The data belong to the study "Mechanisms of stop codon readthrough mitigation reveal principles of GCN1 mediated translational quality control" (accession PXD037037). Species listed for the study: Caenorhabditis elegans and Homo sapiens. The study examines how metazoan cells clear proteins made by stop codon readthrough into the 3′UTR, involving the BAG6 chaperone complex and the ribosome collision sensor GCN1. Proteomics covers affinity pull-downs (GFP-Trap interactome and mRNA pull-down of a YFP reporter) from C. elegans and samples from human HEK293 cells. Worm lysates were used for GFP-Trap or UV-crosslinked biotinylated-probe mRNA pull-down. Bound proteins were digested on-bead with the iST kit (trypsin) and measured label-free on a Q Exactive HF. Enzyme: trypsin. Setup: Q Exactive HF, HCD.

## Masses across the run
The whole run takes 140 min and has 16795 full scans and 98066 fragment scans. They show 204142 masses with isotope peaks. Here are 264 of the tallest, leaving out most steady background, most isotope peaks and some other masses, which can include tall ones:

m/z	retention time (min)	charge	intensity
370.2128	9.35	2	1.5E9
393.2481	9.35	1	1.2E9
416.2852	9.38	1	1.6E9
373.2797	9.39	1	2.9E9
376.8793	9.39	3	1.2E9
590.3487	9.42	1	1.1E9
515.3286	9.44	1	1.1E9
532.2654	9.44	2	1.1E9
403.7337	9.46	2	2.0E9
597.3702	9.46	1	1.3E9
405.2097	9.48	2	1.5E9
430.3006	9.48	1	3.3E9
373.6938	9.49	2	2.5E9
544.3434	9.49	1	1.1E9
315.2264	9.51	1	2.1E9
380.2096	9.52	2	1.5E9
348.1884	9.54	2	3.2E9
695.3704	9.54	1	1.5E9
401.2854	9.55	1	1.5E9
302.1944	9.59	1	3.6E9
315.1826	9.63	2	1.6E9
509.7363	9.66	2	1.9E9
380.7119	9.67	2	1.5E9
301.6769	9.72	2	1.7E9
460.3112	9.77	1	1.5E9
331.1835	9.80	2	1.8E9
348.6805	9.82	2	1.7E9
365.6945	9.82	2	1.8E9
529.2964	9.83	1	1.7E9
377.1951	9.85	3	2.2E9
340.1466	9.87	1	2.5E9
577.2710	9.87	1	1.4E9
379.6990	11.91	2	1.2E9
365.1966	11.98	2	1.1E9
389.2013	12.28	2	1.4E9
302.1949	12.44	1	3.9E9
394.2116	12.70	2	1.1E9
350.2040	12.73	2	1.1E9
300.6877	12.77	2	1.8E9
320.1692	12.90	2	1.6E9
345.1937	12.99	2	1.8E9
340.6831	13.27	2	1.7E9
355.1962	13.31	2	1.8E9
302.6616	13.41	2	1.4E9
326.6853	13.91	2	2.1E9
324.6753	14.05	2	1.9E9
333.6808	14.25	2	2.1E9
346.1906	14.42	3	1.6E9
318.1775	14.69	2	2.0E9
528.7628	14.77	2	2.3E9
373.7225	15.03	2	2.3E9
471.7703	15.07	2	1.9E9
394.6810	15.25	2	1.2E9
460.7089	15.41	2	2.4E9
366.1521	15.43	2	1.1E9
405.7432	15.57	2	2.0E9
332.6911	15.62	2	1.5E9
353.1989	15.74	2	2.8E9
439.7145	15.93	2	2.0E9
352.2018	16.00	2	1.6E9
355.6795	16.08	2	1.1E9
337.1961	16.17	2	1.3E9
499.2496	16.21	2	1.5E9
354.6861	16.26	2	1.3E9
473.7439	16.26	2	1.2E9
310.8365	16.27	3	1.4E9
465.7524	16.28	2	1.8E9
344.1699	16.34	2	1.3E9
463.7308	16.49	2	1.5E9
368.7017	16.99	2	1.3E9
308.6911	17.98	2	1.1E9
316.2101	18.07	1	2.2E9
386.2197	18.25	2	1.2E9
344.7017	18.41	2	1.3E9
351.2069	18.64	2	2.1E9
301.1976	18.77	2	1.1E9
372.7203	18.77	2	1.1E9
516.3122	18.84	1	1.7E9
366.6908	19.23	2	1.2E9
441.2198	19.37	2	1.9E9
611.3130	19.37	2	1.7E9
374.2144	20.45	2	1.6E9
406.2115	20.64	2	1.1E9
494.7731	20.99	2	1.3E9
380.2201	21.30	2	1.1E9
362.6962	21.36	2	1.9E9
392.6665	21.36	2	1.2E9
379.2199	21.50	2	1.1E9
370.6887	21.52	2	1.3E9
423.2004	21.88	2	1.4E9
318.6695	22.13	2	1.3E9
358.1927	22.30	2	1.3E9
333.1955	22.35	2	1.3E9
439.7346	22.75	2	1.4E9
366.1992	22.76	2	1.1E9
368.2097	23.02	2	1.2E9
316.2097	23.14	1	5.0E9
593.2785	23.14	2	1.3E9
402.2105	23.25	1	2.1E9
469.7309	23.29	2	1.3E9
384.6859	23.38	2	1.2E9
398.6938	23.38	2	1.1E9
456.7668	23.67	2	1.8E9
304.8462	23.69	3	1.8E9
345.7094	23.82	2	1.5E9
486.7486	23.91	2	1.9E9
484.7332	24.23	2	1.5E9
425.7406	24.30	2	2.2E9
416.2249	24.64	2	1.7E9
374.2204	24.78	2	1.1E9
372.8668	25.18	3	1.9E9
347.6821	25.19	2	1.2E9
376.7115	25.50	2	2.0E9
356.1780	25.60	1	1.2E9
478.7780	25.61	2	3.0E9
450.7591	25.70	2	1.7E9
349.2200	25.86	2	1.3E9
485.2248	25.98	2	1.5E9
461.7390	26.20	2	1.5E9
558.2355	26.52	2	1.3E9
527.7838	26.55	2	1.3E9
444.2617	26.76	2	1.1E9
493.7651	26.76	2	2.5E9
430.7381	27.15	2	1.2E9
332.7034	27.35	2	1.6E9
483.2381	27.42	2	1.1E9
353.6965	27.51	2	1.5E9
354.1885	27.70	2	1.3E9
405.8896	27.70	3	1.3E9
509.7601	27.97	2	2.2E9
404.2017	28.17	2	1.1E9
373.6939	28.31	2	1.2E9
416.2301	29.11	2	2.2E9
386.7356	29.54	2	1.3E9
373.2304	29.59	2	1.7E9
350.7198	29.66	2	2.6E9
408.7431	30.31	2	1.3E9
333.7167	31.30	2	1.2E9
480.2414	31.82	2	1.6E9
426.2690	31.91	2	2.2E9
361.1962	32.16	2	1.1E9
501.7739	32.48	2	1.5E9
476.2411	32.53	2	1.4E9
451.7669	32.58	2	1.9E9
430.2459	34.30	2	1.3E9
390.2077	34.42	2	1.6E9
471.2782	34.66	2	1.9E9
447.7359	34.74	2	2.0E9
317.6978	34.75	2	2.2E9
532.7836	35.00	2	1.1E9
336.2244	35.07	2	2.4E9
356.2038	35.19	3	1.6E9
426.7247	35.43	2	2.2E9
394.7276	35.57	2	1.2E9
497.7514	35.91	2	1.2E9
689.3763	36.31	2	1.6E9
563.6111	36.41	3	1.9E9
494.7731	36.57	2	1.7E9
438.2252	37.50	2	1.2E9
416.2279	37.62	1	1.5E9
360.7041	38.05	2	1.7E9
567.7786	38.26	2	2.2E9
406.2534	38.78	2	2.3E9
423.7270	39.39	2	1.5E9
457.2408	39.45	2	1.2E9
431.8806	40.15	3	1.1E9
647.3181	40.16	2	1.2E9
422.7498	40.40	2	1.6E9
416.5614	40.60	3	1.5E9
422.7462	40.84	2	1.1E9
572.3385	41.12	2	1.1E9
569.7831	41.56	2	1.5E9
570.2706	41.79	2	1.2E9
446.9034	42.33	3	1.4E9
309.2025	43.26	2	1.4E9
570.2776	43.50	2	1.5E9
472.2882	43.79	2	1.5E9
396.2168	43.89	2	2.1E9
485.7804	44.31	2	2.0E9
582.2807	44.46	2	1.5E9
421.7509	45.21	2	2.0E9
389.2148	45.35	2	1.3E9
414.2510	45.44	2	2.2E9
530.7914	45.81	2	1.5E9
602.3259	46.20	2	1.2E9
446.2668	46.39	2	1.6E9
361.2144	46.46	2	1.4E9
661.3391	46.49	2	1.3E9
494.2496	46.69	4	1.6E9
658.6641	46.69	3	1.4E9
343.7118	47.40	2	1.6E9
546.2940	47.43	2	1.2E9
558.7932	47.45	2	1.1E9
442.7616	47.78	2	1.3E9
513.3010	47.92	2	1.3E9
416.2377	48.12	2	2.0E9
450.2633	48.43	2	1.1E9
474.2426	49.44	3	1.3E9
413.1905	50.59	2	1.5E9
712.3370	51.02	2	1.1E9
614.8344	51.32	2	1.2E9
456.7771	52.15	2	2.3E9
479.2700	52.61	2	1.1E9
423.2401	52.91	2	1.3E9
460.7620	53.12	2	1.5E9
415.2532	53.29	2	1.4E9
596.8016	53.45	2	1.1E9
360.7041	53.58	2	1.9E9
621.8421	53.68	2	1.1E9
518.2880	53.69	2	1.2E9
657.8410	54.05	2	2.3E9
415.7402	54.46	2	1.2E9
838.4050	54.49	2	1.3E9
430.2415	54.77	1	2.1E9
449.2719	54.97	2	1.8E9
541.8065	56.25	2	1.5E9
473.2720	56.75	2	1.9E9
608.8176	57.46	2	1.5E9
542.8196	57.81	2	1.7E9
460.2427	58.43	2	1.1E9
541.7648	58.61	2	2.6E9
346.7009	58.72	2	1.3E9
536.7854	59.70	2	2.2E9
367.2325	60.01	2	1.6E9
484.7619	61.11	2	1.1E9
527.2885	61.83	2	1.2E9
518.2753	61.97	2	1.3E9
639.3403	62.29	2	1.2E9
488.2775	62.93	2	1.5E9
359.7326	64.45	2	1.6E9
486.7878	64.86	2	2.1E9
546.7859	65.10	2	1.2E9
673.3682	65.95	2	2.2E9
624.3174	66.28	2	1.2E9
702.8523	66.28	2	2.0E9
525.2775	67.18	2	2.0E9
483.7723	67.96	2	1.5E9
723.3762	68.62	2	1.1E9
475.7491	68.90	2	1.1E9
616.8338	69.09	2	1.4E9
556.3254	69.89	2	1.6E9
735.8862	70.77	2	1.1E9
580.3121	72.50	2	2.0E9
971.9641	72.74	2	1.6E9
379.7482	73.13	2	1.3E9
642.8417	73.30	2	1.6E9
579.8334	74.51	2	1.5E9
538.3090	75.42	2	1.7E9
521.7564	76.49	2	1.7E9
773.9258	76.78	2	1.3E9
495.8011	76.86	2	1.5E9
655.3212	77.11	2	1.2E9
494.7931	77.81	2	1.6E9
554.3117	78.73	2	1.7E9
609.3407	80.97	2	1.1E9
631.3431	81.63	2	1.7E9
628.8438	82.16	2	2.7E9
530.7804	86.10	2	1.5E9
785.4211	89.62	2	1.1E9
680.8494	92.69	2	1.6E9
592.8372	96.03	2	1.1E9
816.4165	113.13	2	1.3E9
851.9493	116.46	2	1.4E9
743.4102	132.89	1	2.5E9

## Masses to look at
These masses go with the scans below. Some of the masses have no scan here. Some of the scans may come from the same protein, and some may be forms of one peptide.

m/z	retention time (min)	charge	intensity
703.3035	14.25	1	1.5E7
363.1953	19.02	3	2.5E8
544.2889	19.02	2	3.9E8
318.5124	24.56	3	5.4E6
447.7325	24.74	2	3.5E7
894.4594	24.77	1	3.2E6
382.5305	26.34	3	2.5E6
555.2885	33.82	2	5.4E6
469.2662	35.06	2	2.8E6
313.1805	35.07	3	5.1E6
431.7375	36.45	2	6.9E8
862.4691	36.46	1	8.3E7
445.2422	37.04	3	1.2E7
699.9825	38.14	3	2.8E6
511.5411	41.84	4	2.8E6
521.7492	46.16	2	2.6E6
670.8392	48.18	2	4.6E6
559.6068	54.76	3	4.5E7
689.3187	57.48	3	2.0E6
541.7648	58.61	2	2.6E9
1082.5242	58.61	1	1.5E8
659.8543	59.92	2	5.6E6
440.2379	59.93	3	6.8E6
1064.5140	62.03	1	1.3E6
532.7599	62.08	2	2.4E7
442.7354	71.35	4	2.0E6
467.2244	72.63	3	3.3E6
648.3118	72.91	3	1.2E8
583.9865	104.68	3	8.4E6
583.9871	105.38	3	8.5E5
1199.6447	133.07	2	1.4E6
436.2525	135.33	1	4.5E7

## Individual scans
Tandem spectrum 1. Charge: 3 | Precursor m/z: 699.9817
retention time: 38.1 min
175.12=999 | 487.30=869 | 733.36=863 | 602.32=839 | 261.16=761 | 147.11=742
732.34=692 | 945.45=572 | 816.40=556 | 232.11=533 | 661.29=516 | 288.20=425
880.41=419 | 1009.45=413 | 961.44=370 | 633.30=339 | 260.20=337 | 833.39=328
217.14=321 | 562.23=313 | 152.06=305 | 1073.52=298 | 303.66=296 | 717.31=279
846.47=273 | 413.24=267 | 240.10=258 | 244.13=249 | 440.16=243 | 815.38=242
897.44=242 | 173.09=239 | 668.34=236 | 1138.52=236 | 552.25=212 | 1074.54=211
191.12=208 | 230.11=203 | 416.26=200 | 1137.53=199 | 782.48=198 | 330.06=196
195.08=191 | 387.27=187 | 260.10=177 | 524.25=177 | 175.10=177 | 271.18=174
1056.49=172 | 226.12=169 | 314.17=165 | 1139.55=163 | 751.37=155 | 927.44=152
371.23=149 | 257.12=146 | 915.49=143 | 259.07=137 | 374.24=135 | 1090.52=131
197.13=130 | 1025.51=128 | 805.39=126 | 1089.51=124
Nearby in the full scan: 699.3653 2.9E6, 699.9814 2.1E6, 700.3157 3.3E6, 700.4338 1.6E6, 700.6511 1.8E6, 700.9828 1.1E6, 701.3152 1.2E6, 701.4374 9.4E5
Best match: EREM[+15.9949]VATQQEM[+15.9949]MDAQLR [highly likely]; alternatively EREM[+15.9949]VATQQEMM[+15.9949]DAQLR [less likely]
The peaks do not settle the modification site.
Matched peaks (top candidate): 175.12 y1, 288.20 y2, 416.26 y3, 487.30 y4, 602.32 y5, 733.36 y6, 880.41 y7, 1009.45 y8, 562.23 b4, 661.29 b5, 732.34 b6, 833.39 b7, 961.44 b8, 1089.51 b9, 271.18 y2-NH3, 816.40 y7-CH4SO, 945.45 y8-CH4SO, 668.34 b6-CH4SO, 815.38 b7-H2O, 897.44 b8-CH4SO, 633.30 a5, 805.39 a7, 1090.52 b9 isotope

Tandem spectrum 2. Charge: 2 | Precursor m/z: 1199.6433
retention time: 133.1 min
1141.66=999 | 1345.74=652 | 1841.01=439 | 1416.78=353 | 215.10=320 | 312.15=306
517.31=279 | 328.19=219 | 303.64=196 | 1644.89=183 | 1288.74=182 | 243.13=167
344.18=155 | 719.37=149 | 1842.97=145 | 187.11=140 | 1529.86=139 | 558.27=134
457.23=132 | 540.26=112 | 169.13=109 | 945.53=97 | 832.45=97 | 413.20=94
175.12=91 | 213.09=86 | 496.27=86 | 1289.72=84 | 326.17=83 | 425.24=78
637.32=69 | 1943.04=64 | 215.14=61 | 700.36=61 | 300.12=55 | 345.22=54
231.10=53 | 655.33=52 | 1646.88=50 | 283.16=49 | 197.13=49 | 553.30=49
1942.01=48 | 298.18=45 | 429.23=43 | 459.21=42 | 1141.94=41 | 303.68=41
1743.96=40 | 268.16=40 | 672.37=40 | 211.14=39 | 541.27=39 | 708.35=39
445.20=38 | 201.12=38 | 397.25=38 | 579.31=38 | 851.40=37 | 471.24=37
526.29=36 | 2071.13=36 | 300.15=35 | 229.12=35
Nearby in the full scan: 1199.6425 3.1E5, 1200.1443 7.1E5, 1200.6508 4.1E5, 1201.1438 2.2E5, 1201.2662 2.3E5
Best match: DVLETPVDLAGFPVLLSDTAGLR [almost certain]
Matched peaks: 175.12 y1, 345.22 y3, 517.31 y5, 719.37 y7, 832.45 y8, 945.53 y9, 1141.66 y11, 1288.74 y12, 1345.74 y13, 1416.78 y14, 1529.86 y15, 1644.89 y16, 1743.96 y17, 1841.01 y18, 2071.13 y20, 215.10 b2, 328.19 b3, 457.23 b4, 558.27 b5, 655.33 b6, 540.26 b5-H2O, 637.32 b6-H2O, 851.40 b8-H2O, 187.11 a2, 429.23 a4, 169.13 PV-CO internal, 197.13 PV internal, 201.12 LS internal, 213.09 ET-H2O internal, 215.14 LE-CO internal, 229.12 DL internal, 231.10 ET internal, 243.13 LE internal, 300.15 DLA internal, 312.15 PVD internal, 326.17 LET-H2O internal, 344.18 LET internal, 413.20 TPVD internal, 425.24 PVDL internal, 496.27 PVDLA internal, 553.30 PVDLAG internal

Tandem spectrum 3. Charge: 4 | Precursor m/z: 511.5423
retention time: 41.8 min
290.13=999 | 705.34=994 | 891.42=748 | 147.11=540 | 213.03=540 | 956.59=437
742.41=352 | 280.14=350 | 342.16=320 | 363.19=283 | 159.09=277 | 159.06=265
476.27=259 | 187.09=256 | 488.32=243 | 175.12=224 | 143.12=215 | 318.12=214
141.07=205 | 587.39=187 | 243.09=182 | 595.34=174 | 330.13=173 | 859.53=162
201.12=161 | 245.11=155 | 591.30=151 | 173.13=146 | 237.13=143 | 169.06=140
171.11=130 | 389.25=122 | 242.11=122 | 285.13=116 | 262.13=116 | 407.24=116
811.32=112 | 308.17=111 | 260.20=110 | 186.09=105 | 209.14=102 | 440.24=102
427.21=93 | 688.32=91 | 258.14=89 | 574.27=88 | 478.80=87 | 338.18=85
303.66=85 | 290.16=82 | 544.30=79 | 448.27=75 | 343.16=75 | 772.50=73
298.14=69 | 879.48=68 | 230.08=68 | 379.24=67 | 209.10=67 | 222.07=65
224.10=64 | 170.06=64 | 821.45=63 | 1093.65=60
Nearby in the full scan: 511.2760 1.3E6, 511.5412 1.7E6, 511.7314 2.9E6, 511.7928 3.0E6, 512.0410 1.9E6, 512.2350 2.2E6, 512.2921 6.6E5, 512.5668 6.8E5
Best match: ANGTTVHVGIHPSK[+57.0215]VVITR [highly likely]
Matched peaks: 175.12 y1, 389.25 y3, 488.32 y4, 587.39 y5, 772.50 y6, 859.53 y7, 956.59 y8, 478.80 y8²⁺, 1093.65 y9, 186.09 b2, 363.19 b11³⁺, 169.06 b2-NH3

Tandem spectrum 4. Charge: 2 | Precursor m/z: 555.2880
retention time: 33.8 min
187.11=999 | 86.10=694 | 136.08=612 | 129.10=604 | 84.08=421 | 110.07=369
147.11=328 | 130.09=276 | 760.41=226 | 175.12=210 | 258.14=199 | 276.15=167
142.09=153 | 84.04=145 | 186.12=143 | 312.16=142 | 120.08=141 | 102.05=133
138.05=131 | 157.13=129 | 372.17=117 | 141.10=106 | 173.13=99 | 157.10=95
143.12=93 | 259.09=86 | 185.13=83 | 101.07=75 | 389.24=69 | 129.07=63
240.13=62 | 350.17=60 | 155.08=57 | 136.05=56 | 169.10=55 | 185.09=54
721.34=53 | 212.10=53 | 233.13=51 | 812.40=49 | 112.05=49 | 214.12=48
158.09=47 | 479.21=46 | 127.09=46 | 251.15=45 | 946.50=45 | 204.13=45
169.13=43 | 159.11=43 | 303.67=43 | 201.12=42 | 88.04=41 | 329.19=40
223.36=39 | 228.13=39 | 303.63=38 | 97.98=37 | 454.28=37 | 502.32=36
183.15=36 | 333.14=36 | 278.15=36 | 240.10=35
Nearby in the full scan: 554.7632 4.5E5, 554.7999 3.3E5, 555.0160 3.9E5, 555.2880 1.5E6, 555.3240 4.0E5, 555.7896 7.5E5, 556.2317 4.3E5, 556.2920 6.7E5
Best match: YK[+58.0055]EELIEK [more likely than not]
Matched peaks: 147.11 y1, 276.15 y2, 389.24 y3, 502.32 y4, 760.41 y6, 946.50 y7, 350.17 b2, 479.21 b3, 721.34 b5, 129.10 y1-H2O, 130.09 y1-NH3, 258.14 y2-H2O, 333.14 b2-NH3, 372.17 EEL internal, 84.04 imm E-H2O, 84.08 imm K-NH3, 86.10 imm L/I, 102.05 imm E, 136.08 imm Y

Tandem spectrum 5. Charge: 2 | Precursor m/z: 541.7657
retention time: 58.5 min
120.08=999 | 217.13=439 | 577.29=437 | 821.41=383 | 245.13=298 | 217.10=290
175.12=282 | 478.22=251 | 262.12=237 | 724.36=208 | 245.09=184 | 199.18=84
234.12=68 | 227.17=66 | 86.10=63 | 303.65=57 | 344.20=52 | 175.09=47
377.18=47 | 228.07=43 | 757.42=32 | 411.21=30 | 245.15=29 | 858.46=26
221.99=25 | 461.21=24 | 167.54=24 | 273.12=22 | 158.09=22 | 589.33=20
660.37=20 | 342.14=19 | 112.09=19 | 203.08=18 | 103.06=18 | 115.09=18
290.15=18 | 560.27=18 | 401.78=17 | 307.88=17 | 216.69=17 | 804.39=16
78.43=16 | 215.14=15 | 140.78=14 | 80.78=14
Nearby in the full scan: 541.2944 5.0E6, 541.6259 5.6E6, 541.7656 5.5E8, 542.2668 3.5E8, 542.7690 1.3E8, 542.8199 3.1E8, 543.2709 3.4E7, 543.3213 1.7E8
Best match: FNPFVTSDR [almost certain]
Matched peaks: 175.12 y1, 290.15 y2, 377.18 y3, 478.22 y4, 577.29 y5, 724.36 y6, 821.41 y7, 411.21 y7²⁺, 262.12 b2, 158.09 y1-NH3, 273.12 y2-NH3, 560.27 y5-NH3, 804.39 y7-NH3, 245.09 b2-NH3, 342.14 b3-NH3, 234.12 a2, 217.13 PF-CO internal, 245.13 PF internal, 344.20 PFV internal, 112.09 imm R-NH3, 120.08 imm F

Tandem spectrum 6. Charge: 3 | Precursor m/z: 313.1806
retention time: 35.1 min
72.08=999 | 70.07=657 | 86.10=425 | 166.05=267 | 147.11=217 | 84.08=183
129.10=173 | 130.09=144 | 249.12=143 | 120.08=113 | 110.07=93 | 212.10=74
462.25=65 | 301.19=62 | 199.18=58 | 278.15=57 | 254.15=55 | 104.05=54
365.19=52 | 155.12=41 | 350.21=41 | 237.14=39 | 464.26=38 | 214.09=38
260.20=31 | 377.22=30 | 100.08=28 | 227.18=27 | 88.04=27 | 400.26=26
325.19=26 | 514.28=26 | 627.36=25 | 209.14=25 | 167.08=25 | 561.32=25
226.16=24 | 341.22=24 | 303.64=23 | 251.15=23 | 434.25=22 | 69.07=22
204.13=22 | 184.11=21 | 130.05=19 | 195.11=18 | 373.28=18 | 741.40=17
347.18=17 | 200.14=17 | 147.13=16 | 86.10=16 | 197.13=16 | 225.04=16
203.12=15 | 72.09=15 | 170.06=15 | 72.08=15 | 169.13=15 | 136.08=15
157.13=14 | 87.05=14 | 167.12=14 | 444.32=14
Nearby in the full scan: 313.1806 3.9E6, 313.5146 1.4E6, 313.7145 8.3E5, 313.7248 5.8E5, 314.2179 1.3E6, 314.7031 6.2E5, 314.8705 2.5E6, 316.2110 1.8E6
Best match: VPNLHVMK [highly likely]
Matched peaks: 147.11 y1, 278.15 y2, 377.22 y3, 514.28 y4, 627.36 y5, 741.40 y6, 197.13 b2, 561.32 b5, 129.10 y1-H2O, 130.09 y1-NH3, 169.13 a2, 184.11 PN-CO internal, 209.14 HV-CO internal, 212.10 PN internal, 237.14 HV internal, 251.15 LH internal, 325.19 PNL internal, 365.19 NLH internal, 462.25 PNLH internal, 70.07 imm P, 72.08 imm V, 84.08 imm K-NH3, 86.10 imm L/I, 87.05 imm N, 104.05 imm M, 110.07 imm H

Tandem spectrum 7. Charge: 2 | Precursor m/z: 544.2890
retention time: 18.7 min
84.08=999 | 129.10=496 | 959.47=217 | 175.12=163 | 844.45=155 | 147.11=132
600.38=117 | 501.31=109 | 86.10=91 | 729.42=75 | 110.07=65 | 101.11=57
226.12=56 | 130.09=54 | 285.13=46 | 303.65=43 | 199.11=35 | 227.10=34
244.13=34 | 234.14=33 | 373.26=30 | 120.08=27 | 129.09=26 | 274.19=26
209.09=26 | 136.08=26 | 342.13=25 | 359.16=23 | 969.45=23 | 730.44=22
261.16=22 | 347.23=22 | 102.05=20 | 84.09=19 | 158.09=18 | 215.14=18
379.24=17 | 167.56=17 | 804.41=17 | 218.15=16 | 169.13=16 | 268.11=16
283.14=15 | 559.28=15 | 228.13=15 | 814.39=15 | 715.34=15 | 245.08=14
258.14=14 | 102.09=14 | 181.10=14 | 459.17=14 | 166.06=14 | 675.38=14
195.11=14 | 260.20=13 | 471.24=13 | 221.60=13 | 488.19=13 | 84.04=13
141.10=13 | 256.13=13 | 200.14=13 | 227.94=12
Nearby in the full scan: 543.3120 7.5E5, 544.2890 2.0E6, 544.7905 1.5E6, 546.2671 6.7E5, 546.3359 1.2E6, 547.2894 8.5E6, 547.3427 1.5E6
Best match: KDDEVQVVR [almost certain]
Matched peaks: 175.12 y1, 274.19 y2, 373.26 y3, 501.31 y4, 600.38 y5, 729.42 y6, 844.45 y7, 959.47 y8, 244.13 b2, 359.16 b3, 488.19 b4, 814.39 b7, 158.09 y1-NH3, 471.24 y8-H2O²⁺, 226.12 b2-H2O, 227.10 b2-NH3, 342.13 b3-NH3, 285.13 b5-H2O²⁺, 101.11 a1, 459.17 DDEV internal, 84.04 imm E-H2O, 84.08 imm K-NH3, 102.05 imm E

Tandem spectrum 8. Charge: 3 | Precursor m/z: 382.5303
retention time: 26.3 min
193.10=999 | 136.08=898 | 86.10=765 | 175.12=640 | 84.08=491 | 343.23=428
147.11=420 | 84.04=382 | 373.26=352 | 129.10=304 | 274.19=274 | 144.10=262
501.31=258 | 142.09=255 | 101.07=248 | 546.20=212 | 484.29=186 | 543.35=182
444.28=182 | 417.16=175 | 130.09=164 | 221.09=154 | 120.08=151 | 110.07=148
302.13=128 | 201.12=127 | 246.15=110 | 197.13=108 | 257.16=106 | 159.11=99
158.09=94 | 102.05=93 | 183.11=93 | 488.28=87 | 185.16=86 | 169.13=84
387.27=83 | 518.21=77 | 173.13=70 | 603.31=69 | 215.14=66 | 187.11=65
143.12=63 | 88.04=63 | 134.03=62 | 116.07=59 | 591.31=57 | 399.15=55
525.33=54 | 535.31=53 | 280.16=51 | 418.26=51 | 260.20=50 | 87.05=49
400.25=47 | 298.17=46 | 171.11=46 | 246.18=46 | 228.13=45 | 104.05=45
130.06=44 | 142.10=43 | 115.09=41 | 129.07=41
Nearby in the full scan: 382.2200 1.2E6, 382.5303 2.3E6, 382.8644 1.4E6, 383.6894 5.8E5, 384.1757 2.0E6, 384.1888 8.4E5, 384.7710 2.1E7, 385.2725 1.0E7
Relative to scan 7, the neutral mass is about 58.01 Da heavier. Shared peaks include that scan's y1, y2, y3 and y4. Shifted by that mass: that scan's b2 to 302.13, b3 to 417.16, b4 to 546.20.
Best match: K[+58.0055]DDEVQVVR [more likely than not]
Matched peaks: 175.12 y1, 274.19 y2, 373.26 y3, 501.31 y4, 302.13 b2, 417.16 b3, 546.20 b4, 158.09 y1-NH3, 257.16 y2-NH3, 484.29 y4-NH3, 399.15 b3-H2O, 159.11 a1, 518.21 a4, 84.04 imm E-H2O, 88.04 imm D, 101.07 imm Q, 102.05 imm E

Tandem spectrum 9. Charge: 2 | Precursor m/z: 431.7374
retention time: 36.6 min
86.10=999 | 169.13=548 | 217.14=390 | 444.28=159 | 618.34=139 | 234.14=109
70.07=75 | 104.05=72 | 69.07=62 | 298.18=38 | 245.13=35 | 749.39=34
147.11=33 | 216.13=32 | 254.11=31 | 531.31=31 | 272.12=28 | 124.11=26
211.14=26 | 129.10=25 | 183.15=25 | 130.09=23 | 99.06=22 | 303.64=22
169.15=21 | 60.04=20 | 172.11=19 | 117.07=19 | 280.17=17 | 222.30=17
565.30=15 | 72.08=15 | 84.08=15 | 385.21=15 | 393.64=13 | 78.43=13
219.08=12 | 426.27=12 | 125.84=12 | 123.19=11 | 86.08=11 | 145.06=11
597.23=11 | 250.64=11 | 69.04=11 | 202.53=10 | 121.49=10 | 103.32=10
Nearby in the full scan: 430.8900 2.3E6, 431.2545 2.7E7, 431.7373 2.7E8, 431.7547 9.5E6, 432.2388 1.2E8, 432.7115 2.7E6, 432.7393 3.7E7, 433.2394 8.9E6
Best match: IMSSPLSK [almost certain]
Matched peaks: 147.11 y1, 234.14 y2, 444.28 y4, 531.31 y5, 618.34 y6, 749.39 y7, 245.13 b2, 129.10 y1-H2O, 130.09 y1-NH3, 216.13 y2-H2O, 426.27 y4-H2O, 217.14 a2, 183.15 PL-CO internal, 211.14 PL internal, 219.08 MS internal, 254.11 SSP-H2O internal, 272.12 SSP internal, 280.17 SPL-H2O internal, 298.18 SPL internal, 385.21 SSPL internal, 60.04 imm S, 70.07 imm P, 84.08 imm K-NH3, 86.10 imm L/I, 104.05 imm M

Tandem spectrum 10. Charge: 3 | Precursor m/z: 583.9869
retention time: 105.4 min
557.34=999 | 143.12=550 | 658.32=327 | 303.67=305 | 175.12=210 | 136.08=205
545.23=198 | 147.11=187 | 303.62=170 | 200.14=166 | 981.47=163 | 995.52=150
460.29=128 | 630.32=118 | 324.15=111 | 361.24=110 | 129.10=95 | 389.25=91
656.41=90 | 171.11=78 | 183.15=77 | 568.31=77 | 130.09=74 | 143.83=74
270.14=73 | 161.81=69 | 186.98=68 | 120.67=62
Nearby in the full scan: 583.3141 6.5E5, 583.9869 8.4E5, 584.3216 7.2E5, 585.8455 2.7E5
Best match: DYLH[+15.9949]LPPEIVPATLR [more likely than not]
Matched peaks: 175.12 y1, 389.25 y3, 460.29 y4, 557.34 y5, 656.41 y6, 545.23 b4, 658.32 b5, 981.47 b8, 630.32 a5, 324.15 PPE internal, 136.08 imm Y

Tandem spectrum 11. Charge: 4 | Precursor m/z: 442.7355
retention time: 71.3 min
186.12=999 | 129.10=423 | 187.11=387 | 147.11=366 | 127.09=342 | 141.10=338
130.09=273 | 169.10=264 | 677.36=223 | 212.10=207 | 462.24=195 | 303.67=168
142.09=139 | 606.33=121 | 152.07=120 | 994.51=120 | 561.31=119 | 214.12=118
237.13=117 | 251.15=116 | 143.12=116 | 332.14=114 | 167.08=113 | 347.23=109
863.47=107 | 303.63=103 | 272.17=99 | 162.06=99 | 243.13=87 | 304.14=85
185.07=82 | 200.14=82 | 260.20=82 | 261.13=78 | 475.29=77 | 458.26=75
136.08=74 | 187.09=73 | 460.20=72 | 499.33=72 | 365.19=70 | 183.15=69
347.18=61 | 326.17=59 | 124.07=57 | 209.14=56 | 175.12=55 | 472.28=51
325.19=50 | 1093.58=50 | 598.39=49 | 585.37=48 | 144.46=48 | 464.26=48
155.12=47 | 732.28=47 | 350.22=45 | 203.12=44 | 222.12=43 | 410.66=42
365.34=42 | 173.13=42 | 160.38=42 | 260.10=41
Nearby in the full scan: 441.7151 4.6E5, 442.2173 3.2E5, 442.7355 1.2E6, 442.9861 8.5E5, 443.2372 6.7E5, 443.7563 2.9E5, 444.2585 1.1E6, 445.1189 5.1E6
Best match: NVPNLHVMK[+58.0055]AMQSLK [more likely than not]
Matched peaks: 147.11 y1, 260.20 y2, 347.23 y3, 475.29 y4, 606.33 y5, 303.67 y5²⁺, 677.36 y6, 863.47 y7, 994.51 y8, 1093.58 y9, 365.19 y9³⁺, 214.12 b2, 129.10 y1-H2O, 130.09 y1-NH3, 458.26 y4-NH3, 186.12 a2, 325.19 PNL internal, 462.24 PNLH internal, 464.26 NLHV internal, 561.31 PNLHV internal

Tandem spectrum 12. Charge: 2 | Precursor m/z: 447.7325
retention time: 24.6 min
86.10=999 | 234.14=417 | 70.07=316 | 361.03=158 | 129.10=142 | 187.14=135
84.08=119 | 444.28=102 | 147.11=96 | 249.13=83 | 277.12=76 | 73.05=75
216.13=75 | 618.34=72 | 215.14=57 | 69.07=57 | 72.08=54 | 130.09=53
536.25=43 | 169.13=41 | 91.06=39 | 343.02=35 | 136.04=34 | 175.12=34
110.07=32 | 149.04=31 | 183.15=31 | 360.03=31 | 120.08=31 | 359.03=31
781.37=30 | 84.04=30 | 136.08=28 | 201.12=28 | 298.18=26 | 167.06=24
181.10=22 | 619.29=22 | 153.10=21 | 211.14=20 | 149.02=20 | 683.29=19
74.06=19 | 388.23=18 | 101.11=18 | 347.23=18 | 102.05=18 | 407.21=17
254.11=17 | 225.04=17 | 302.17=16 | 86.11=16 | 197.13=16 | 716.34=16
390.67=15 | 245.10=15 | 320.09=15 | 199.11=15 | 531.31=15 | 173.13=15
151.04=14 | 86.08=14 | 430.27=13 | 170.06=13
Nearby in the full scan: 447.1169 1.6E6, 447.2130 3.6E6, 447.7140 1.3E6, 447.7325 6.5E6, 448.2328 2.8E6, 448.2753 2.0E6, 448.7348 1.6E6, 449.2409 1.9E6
Against scan 9, this peptide measures about 31.99 Da heavier. Shared peaks include that scan's y1, y2, y4, y5 and y6. Moved by the same mass: scan 9's b2 to 277.12, y7 to 781.37.
Best match: IM[+31.9898]SSPLSK [highly likely]
Matched peaks: 147.11 y1, 234.14 y2, 347.23 y3, 444.28 y4, 531.31 y5, 618.34 y6, 781.37 y7, 277.12 b2, 129.10 y1-H2O, 130.09 y1-NH3, 216.13 y2-H2O, 249.13 a2, 173.13 LS-CO internal, 183.15 PL-CO internal, 201.12 LS internal, 211.14 PL internal, 298.18 SPL internal, 70.07 imm P, 84.08 imm K-NH3, 86.10 imm L/I, 101.11 imm K

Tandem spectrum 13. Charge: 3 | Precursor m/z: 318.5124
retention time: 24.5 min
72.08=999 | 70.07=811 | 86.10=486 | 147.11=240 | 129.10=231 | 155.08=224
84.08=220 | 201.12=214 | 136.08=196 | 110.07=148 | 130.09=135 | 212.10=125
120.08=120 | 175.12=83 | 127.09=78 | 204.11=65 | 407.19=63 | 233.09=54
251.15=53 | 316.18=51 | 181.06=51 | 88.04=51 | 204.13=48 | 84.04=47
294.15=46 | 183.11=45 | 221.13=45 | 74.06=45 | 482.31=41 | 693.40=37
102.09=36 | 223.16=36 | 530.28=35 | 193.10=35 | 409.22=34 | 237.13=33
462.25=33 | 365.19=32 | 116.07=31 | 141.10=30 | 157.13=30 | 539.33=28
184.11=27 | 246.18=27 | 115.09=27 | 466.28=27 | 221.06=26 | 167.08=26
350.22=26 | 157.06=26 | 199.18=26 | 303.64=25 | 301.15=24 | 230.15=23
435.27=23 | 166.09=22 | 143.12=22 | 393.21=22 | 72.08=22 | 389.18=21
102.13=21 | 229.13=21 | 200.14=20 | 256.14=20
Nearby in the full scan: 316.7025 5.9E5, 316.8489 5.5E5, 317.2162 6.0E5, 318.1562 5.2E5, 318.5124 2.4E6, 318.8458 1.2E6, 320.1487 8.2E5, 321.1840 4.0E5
Best match: unassigned

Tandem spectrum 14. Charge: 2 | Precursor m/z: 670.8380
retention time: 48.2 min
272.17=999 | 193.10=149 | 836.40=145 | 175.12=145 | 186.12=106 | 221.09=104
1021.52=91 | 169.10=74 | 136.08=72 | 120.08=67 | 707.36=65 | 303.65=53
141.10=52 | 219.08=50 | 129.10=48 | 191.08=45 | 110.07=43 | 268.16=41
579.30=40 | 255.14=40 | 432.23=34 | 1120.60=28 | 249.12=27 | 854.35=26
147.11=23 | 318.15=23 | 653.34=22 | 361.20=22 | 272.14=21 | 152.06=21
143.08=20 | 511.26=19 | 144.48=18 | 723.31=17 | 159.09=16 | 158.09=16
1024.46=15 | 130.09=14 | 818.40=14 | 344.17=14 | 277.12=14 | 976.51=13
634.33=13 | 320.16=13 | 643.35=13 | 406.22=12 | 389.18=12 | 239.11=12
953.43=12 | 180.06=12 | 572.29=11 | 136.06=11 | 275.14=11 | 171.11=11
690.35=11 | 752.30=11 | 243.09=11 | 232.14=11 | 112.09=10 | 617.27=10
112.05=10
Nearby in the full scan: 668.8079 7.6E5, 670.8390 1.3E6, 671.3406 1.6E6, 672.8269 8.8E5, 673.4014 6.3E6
Best match: GYVK[+57.0215]EQFAWR [more likely than not]
Matched peaks: 175.12 y1, 361.20 y2, 432.23 y3, 579.30 y4, 707.36 y5, 836.40 y6, 1021.52 y7, 511.26 y7²⁺, 1120.60 y8, 221.09 b2, 320.16 b3, 634.33 b5, 158.09 y1-NH3, 344.17 y2-NH3, 690.35 y5-NH3, 818.40 y6-H2O, 193.10 a2, 112.09 imm R-NH3, 120.08 imm F, 136.08 imm Y, 159.09 imm W

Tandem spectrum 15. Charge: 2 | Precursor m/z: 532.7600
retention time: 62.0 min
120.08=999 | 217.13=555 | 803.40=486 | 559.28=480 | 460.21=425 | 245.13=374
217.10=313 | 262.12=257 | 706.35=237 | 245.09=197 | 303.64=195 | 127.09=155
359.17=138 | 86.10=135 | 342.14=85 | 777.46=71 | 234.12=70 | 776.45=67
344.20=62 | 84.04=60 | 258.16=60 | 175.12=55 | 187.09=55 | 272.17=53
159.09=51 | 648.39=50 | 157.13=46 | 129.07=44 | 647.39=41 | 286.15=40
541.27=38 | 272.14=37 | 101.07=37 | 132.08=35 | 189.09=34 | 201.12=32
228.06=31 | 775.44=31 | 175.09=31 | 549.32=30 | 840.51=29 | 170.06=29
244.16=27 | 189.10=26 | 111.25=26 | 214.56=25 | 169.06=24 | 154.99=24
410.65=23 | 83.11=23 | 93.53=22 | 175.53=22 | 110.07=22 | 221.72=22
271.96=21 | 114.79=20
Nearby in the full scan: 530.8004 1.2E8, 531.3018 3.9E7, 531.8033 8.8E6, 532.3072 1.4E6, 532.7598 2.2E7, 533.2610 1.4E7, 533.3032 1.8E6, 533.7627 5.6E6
Against scan 5, the neutral mass is about 18.01 Da lighter. Shared peaks include scan 5's b2 and y1. Shifted by that mass: that scan's y2 to 272.14, y4 to 460.21, y5 to 559.28, y7 to 803.40.
Best match: FNPFVTSD[-18.0106]R [highly likely]
Matched peaks: 175.12 y1, 272.14 y2, 460.21 y4, 559.28 y5, 803.40 y7, 262.12 b2, 359.17 b3, 706.35 b6, 541.27 y5-H2O, 245.09 b2-NH3, 342.14 b3-NH3, 234.12 a2, 189.09 TS internal, 201.12 VT internal, 217.13 PF-CO internal, 245.13 PF internal, 344.20 PFV internal, 120.08 imm F

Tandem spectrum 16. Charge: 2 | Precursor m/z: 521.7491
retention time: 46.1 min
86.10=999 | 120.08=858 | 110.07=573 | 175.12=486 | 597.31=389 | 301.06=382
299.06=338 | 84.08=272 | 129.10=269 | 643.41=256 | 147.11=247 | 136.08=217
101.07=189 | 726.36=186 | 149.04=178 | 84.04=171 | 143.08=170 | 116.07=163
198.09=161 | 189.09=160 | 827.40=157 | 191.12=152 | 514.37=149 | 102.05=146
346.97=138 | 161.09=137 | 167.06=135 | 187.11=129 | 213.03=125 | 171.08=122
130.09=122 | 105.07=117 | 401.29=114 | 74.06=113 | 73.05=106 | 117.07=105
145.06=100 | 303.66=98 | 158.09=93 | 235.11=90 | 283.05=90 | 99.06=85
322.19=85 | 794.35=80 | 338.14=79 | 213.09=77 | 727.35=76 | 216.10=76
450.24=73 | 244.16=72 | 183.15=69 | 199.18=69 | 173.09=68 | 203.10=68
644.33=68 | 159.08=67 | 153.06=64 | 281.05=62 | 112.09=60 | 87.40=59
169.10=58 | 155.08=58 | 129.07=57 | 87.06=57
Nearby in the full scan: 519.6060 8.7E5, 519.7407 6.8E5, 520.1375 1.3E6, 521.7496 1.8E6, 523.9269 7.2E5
Best match: GSATEFQFR [almost certain]
Matched peaks: 175.12 y1, 322.19 y2, 450.24 y3, 597.31 y4, 726.36 y5, 827.40 y6, 145.06 b2, 216.10 b3, 158.09 y1-NH3, 198.09 b3-H2O, 117.07 a2, 74.06 imm T, 84.04 imm E-H2O, 101.07 imm Q, 102.05 imm E, 112.09 imm R-NH3, 120.08 imm F

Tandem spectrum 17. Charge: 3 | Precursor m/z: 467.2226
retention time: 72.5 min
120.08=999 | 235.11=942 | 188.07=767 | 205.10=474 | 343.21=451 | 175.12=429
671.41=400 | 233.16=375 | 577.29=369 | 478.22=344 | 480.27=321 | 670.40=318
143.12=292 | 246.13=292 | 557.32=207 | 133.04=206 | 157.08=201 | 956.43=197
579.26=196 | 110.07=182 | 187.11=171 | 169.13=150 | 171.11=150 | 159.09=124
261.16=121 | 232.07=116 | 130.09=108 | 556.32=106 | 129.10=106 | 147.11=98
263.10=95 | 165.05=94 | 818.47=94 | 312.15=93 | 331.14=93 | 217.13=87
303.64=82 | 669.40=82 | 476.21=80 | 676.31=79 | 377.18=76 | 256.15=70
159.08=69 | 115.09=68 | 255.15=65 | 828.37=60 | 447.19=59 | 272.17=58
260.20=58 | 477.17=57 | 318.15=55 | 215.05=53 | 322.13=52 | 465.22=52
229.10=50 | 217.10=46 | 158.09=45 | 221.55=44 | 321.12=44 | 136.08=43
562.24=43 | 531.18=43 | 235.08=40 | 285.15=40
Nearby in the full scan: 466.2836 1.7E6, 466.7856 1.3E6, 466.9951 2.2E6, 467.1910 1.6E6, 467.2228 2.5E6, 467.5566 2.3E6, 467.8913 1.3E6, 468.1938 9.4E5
Compared with scan 5, this peptide measures about 317.13 Da heavier. Recurring here: scan 5's y1, y3, y4 and y5. Moved by the same mass: that scan's b2 to 579.26 (b4 here).
Best match: [+42.0106]-M[+15.9949]KFNPFVTSDR [highly likely]
Matched peaks: 175.12 y1, 377.18 y3, 478.22 y4, 577.29 y5, 318.15 b2, 465.22 b3, 579.26 b4, 676.31 b5, 158.09 y1-NH3, 120.08 imm F

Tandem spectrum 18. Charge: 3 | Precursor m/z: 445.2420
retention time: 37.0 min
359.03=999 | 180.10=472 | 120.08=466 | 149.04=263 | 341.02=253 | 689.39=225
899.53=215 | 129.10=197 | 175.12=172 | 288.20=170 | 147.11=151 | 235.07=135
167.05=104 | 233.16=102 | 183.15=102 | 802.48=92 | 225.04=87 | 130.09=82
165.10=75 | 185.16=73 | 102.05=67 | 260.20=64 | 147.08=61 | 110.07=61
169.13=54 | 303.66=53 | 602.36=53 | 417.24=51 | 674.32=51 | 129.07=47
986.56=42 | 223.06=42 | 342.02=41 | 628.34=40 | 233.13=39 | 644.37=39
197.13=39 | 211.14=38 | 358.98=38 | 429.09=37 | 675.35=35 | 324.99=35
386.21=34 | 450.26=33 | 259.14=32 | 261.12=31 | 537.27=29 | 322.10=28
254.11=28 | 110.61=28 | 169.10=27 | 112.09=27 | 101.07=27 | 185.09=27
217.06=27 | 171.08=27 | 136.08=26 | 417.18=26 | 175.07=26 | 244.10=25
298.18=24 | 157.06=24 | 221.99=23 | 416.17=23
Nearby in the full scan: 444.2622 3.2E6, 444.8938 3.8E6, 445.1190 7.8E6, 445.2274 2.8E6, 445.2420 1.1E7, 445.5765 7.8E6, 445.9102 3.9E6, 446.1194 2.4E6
Best match: IM[+15.9949]SSPLSK[+57.0215]ELR [more likely than not]
Matched peaks: 175.12 y1, 288.20 y2, 417.24 y3, 602.36 y4, 689.39 y5, 802.48 y6, 899.53 y7, 450.26 y7²⁺, 986.56 y8, 261.12 b2, 197.13 b2-CH4SO, 417.18 b4-H2O, 233.13 a2, 102.05 imm E, 112.09 imm R-NH3

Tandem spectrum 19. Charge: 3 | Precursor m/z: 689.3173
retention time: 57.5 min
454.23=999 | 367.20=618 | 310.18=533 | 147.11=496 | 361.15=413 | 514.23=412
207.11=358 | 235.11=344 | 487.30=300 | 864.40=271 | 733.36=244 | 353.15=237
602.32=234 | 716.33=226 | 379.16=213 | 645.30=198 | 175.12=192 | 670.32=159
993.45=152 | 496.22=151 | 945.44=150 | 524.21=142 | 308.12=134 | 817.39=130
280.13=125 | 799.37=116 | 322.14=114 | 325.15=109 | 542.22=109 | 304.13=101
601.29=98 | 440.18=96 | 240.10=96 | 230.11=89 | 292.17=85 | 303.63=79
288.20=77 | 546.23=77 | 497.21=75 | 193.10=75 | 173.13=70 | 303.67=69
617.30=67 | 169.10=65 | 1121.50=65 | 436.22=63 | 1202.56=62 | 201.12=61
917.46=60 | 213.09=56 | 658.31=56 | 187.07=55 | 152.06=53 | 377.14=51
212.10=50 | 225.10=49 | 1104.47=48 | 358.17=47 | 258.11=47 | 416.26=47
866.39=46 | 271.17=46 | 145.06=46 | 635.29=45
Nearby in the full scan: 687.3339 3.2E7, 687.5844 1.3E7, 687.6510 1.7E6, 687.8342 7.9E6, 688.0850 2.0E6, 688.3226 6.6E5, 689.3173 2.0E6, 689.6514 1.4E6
Against scan 1, the neutral mass is about 31.99 Da lighter. The peaks in common include scan 1's y1, y2, y3, y4, y5 and y6.
Best match: EREMVATQQEMMDAQLR [almost certain]
Matched peaks: 175.12 y1, 288.20 y2, 416.26 y3, 487.30 y4, 602.32 y5, 733.36 y6, 864.40 y7, 993.45 y8, 1121.50 y9, 546.23 b4, 645.30 b5, 716.33 b6, 817.39 b7, 945.44 b8, 271.17 y2-NH3, 358.17 y6-H2O²⁺, 1104.47 y9-NH3, 799.37 b7-H2O, 617.30 a5

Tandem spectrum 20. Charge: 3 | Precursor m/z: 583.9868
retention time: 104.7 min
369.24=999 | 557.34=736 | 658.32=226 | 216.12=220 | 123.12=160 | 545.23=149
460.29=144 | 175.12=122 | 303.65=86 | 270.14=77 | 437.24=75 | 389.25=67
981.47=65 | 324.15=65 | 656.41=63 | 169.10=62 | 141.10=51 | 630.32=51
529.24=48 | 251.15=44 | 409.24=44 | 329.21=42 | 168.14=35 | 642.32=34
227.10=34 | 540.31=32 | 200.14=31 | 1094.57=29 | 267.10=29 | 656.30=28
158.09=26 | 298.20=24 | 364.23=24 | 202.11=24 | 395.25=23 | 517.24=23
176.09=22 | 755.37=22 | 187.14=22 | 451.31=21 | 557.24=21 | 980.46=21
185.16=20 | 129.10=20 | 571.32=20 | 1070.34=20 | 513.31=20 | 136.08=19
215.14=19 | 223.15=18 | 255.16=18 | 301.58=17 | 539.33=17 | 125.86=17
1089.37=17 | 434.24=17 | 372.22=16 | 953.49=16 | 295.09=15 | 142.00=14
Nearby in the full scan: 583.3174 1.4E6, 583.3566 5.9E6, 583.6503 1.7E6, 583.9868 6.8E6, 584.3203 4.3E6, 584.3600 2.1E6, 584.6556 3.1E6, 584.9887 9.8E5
Best match: DYLH[+15.9949]LPPEIVPATLR [about even]; alternatively DYLHLP[+15.9949]PEIVPATLR [less likely]
The peaks do not settle the modification site.
Matched peaks (top candidate): 175.12 y1, 389.25 y3, 460.29 y4, 557.34 y5, 656.41 y6, 545.23 b4, 658.32 b5, 755.37 b6, 981.47 b8, 158.09 y1-NH3, 372.22 y3-NH3, 539.33 y5-H2O, 540.31 y5-NH3, 630.32 a5, 270.14 PAT internal, 324.15 PPE internal, 437.24 LPPE internal, 136.08 imm Y

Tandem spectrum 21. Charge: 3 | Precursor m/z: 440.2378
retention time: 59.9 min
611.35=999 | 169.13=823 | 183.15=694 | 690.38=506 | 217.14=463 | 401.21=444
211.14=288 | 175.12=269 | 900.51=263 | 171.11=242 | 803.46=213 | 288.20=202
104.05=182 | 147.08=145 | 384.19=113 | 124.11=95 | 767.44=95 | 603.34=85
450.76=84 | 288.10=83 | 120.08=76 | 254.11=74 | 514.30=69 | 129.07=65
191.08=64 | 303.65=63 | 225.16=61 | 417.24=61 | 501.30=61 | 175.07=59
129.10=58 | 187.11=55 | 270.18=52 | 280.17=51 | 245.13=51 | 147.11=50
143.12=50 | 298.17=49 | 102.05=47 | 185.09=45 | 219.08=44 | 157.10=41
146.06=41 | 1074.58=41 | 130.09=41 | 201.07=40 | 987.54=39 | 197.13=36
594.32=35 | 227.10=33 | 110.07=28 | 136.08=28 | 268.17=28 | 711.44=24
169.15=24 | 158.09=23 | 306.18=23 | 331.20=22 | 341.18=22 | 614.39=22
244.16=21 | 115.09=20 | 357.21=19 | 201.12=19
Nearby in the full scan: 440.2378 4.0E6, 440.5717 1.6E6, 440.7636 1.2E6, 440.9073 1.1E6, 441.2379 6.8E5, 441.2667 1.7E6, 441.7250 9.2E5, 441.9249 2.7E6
Relative to scan 9, the neutral mass is about 456.23 Da heavier. Recurring here: that scan's b2. Moved by the same mass: scan 9's y1 to 603.34 (y4 here), y2 to 690.38 (y5 here), y4 to 900.51 (y7 here), y5 to 987.54 (y8 here), y6 to 1074.58 (y9 here).
Best match: IMSSPLSK[+58.0055]ELR [more likely than not]
Matched peaks: 175.12 y1, 288.20 y2, 417.24 y3, 603.34 y4, 690.38 y5, 803.46 y6, 900.51 y7, 450.76 y7²⁺, 987.54 y8, 1074.58 y9, 245.13 b2, 158.09 y1-NH3, 217.14 a2, 280.17 SPL-H2O internal, 298.17 SPL internal, 102.05 imm E, 104.05 imm M

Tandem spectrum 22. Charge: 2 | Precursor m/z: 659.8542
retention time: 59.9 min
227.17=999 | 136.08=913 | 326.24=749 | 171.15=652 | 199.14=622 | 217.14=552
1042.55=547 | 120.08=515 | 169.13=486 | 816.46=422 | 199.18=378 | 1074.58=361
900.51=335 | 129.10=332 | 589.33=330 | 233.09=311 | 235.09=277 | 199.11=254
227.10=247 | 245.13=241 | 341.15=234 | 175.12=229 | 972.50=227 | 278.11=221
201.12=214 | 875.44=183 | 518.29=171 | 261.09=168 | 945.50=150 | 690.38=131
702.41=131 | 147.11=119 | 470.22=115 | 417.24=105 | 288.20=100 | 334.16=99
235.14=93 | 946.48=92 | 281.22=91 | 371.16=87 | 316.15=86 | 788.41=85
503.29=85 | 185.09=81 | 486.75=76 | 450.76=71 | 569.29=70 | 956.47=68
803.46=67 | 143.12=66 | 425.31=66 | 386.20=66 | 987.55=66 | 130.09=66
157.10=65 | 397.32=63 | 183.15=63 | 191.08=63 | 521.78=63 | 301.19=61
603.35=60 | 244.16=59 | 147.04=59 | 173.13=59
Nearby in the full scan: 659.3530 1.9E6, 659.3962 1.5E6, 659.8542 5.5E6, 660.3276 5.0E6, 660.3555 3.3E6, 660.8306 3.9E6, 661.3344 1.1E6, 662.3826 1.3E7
Compared with scan 9, the neutral mass is about 456.23 Da heavier. The peaks in common include scan 9's b2. Shifted by that mass: that scan's y1 to 603.35 (y4 here), y2 to 690.38 (y5 here), y4 to 900.51 (y7 here), y5 to 987.55 (y8 here), y6 to 1074.58 (y9 here).
Best match: IMSSPLSK[+58.0055]ELR [more likely than not]
Matched peaks: 175.12 y1, 288.20 y2, 417.24 y3, 603.35 y4, 690.38 y5, 803.46 y6, 900.51 y7, 450.76 y7²⁺, 987.55 y8, 1074.58 y9, 245.13 b2, 217.14 a2

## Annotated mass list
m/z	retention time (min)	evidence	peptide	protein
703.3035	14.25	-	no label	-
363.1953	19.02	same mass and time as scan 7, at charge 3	KDDEVQVVR	RPL26L1 (or a close relative)
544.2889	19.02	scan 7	KDDEVQVVR	RPL26L1 (or a close relative)
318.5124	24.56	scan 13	no label	-
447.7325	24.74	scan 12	IM[+31.9898]SSPLSK	RPL26L1 (or a close relative)
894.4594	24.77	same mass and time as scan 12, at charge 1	IM[+31.9898]SSPLSK	RPL26L1 (or a close relative)
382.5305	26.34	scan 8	K[+58.0055]DDEVQVVR (uncertain)	RPL26L1 (or a close relative), if the peptide is right
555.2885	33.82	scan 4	YK[+58.0055]EELIEK (uncertain)	RPL26L1, if the peptide is right
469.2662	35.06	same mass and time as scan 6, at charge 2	VPNLHVMK	RPS10 (or a close relative)
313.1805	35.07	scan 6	VPNLHVMK	RPS10 (or a close relative)
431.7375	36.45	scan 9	IMSSPLSK	RPL26L1 (or a close relative)
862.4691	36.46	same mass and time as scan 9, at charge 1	IMSSPLSK	RPL26L1 (or a close relative)
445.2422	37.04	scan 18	IM[+15.9949]SSPLSK[+57.0215]ELR (uncertain)	RPL26L1 (or a close relative), if the peptide is right
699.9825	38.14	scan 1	EREM[+15.9949]VATQQEM[+15.9949]MDAQLR (site uncertain)	NDUFB7
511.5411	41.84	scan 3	ANGTTVHVGIHPSK[+57.0215]VVITR	RPL26L1 (or a close relative)
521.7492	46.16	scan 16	GSATEFQFR	RPS10 (or a close relative)
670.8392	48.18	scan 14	GYVK[+57.0215]EQFAWR (uncertain)	RPS10, if the peptide is right
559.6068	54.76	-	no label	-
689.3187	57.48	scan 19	EREMVATQQEMMDAQLR	NDUFB7
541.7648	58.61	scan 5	FNPFVTSDR	RPL26L1 (or a close relative)
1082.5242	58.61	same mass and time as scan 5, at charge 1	FNPFVTSDR	RPL26L1 (or a close relative)
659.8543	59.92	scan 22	IMSSPLSK[+58.0055]ELR (uncertain)	RPL26L1 (or a close relative), if the peptide is right
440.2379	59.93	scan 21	IMSSPLSK[+58.0055]ELR (uncertain)	RPL26L1 (or a close relative), if the peptide is right
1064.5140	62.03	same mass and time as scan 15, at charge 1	FNPFVTSD[-18.0106]R	RPL26L1 (or a close relative)
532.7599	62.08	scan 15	FNPFVTSD[-18.0106]R	RPL26L1 (or a close relative)
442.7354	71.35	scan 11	NVPNLHVMK[+58.0055]AMQSLK (uncertain)	RPS10 (or a close relative), if the peptide is right
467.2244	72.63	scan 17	[+42.0106]-M[+15.9949]KFNPFVTSDR	RPL26L1 (or a close relative)
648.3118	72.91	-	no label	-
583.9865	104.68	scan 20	DYLH[+15.9949]LPPEIVPATLR (only a guess)	RPS10, if the peptide is right
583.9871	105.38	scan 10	DYLH[+15.9949]LPPEIVPATLR (uncertain)	RPS10, if the peptide is right
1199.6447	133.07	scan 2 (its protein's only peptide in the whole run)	DVLETPVDLAGFPVLLSDTAGLR	GTPBP3 (rests on one peptide)
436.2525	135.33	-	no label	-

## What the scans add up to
- Scans 3, 5, 7, 9, 12, 15 and 17: 5 peptides of Ribosomal protein uL24-like (RPL26L1, Q9UNX3, Homo sapiens). These scans cover residues 1-11, 29-36, 51-59 and 90-108 of its 145 residues. Each could also come from a close relative. Scans 4, 8, 18, 21 and 22 may belong here too.
- Scans 6 and 16: 2 peptides of Small ribosomal subunit protein eS10 (RPS10, P46783, Homo sapiens). These scans cover residues 40-47 and 145-153 of its 165 residues. Each could also come from a close relative. Scans 10, 11, 14 and 20 may belong here too.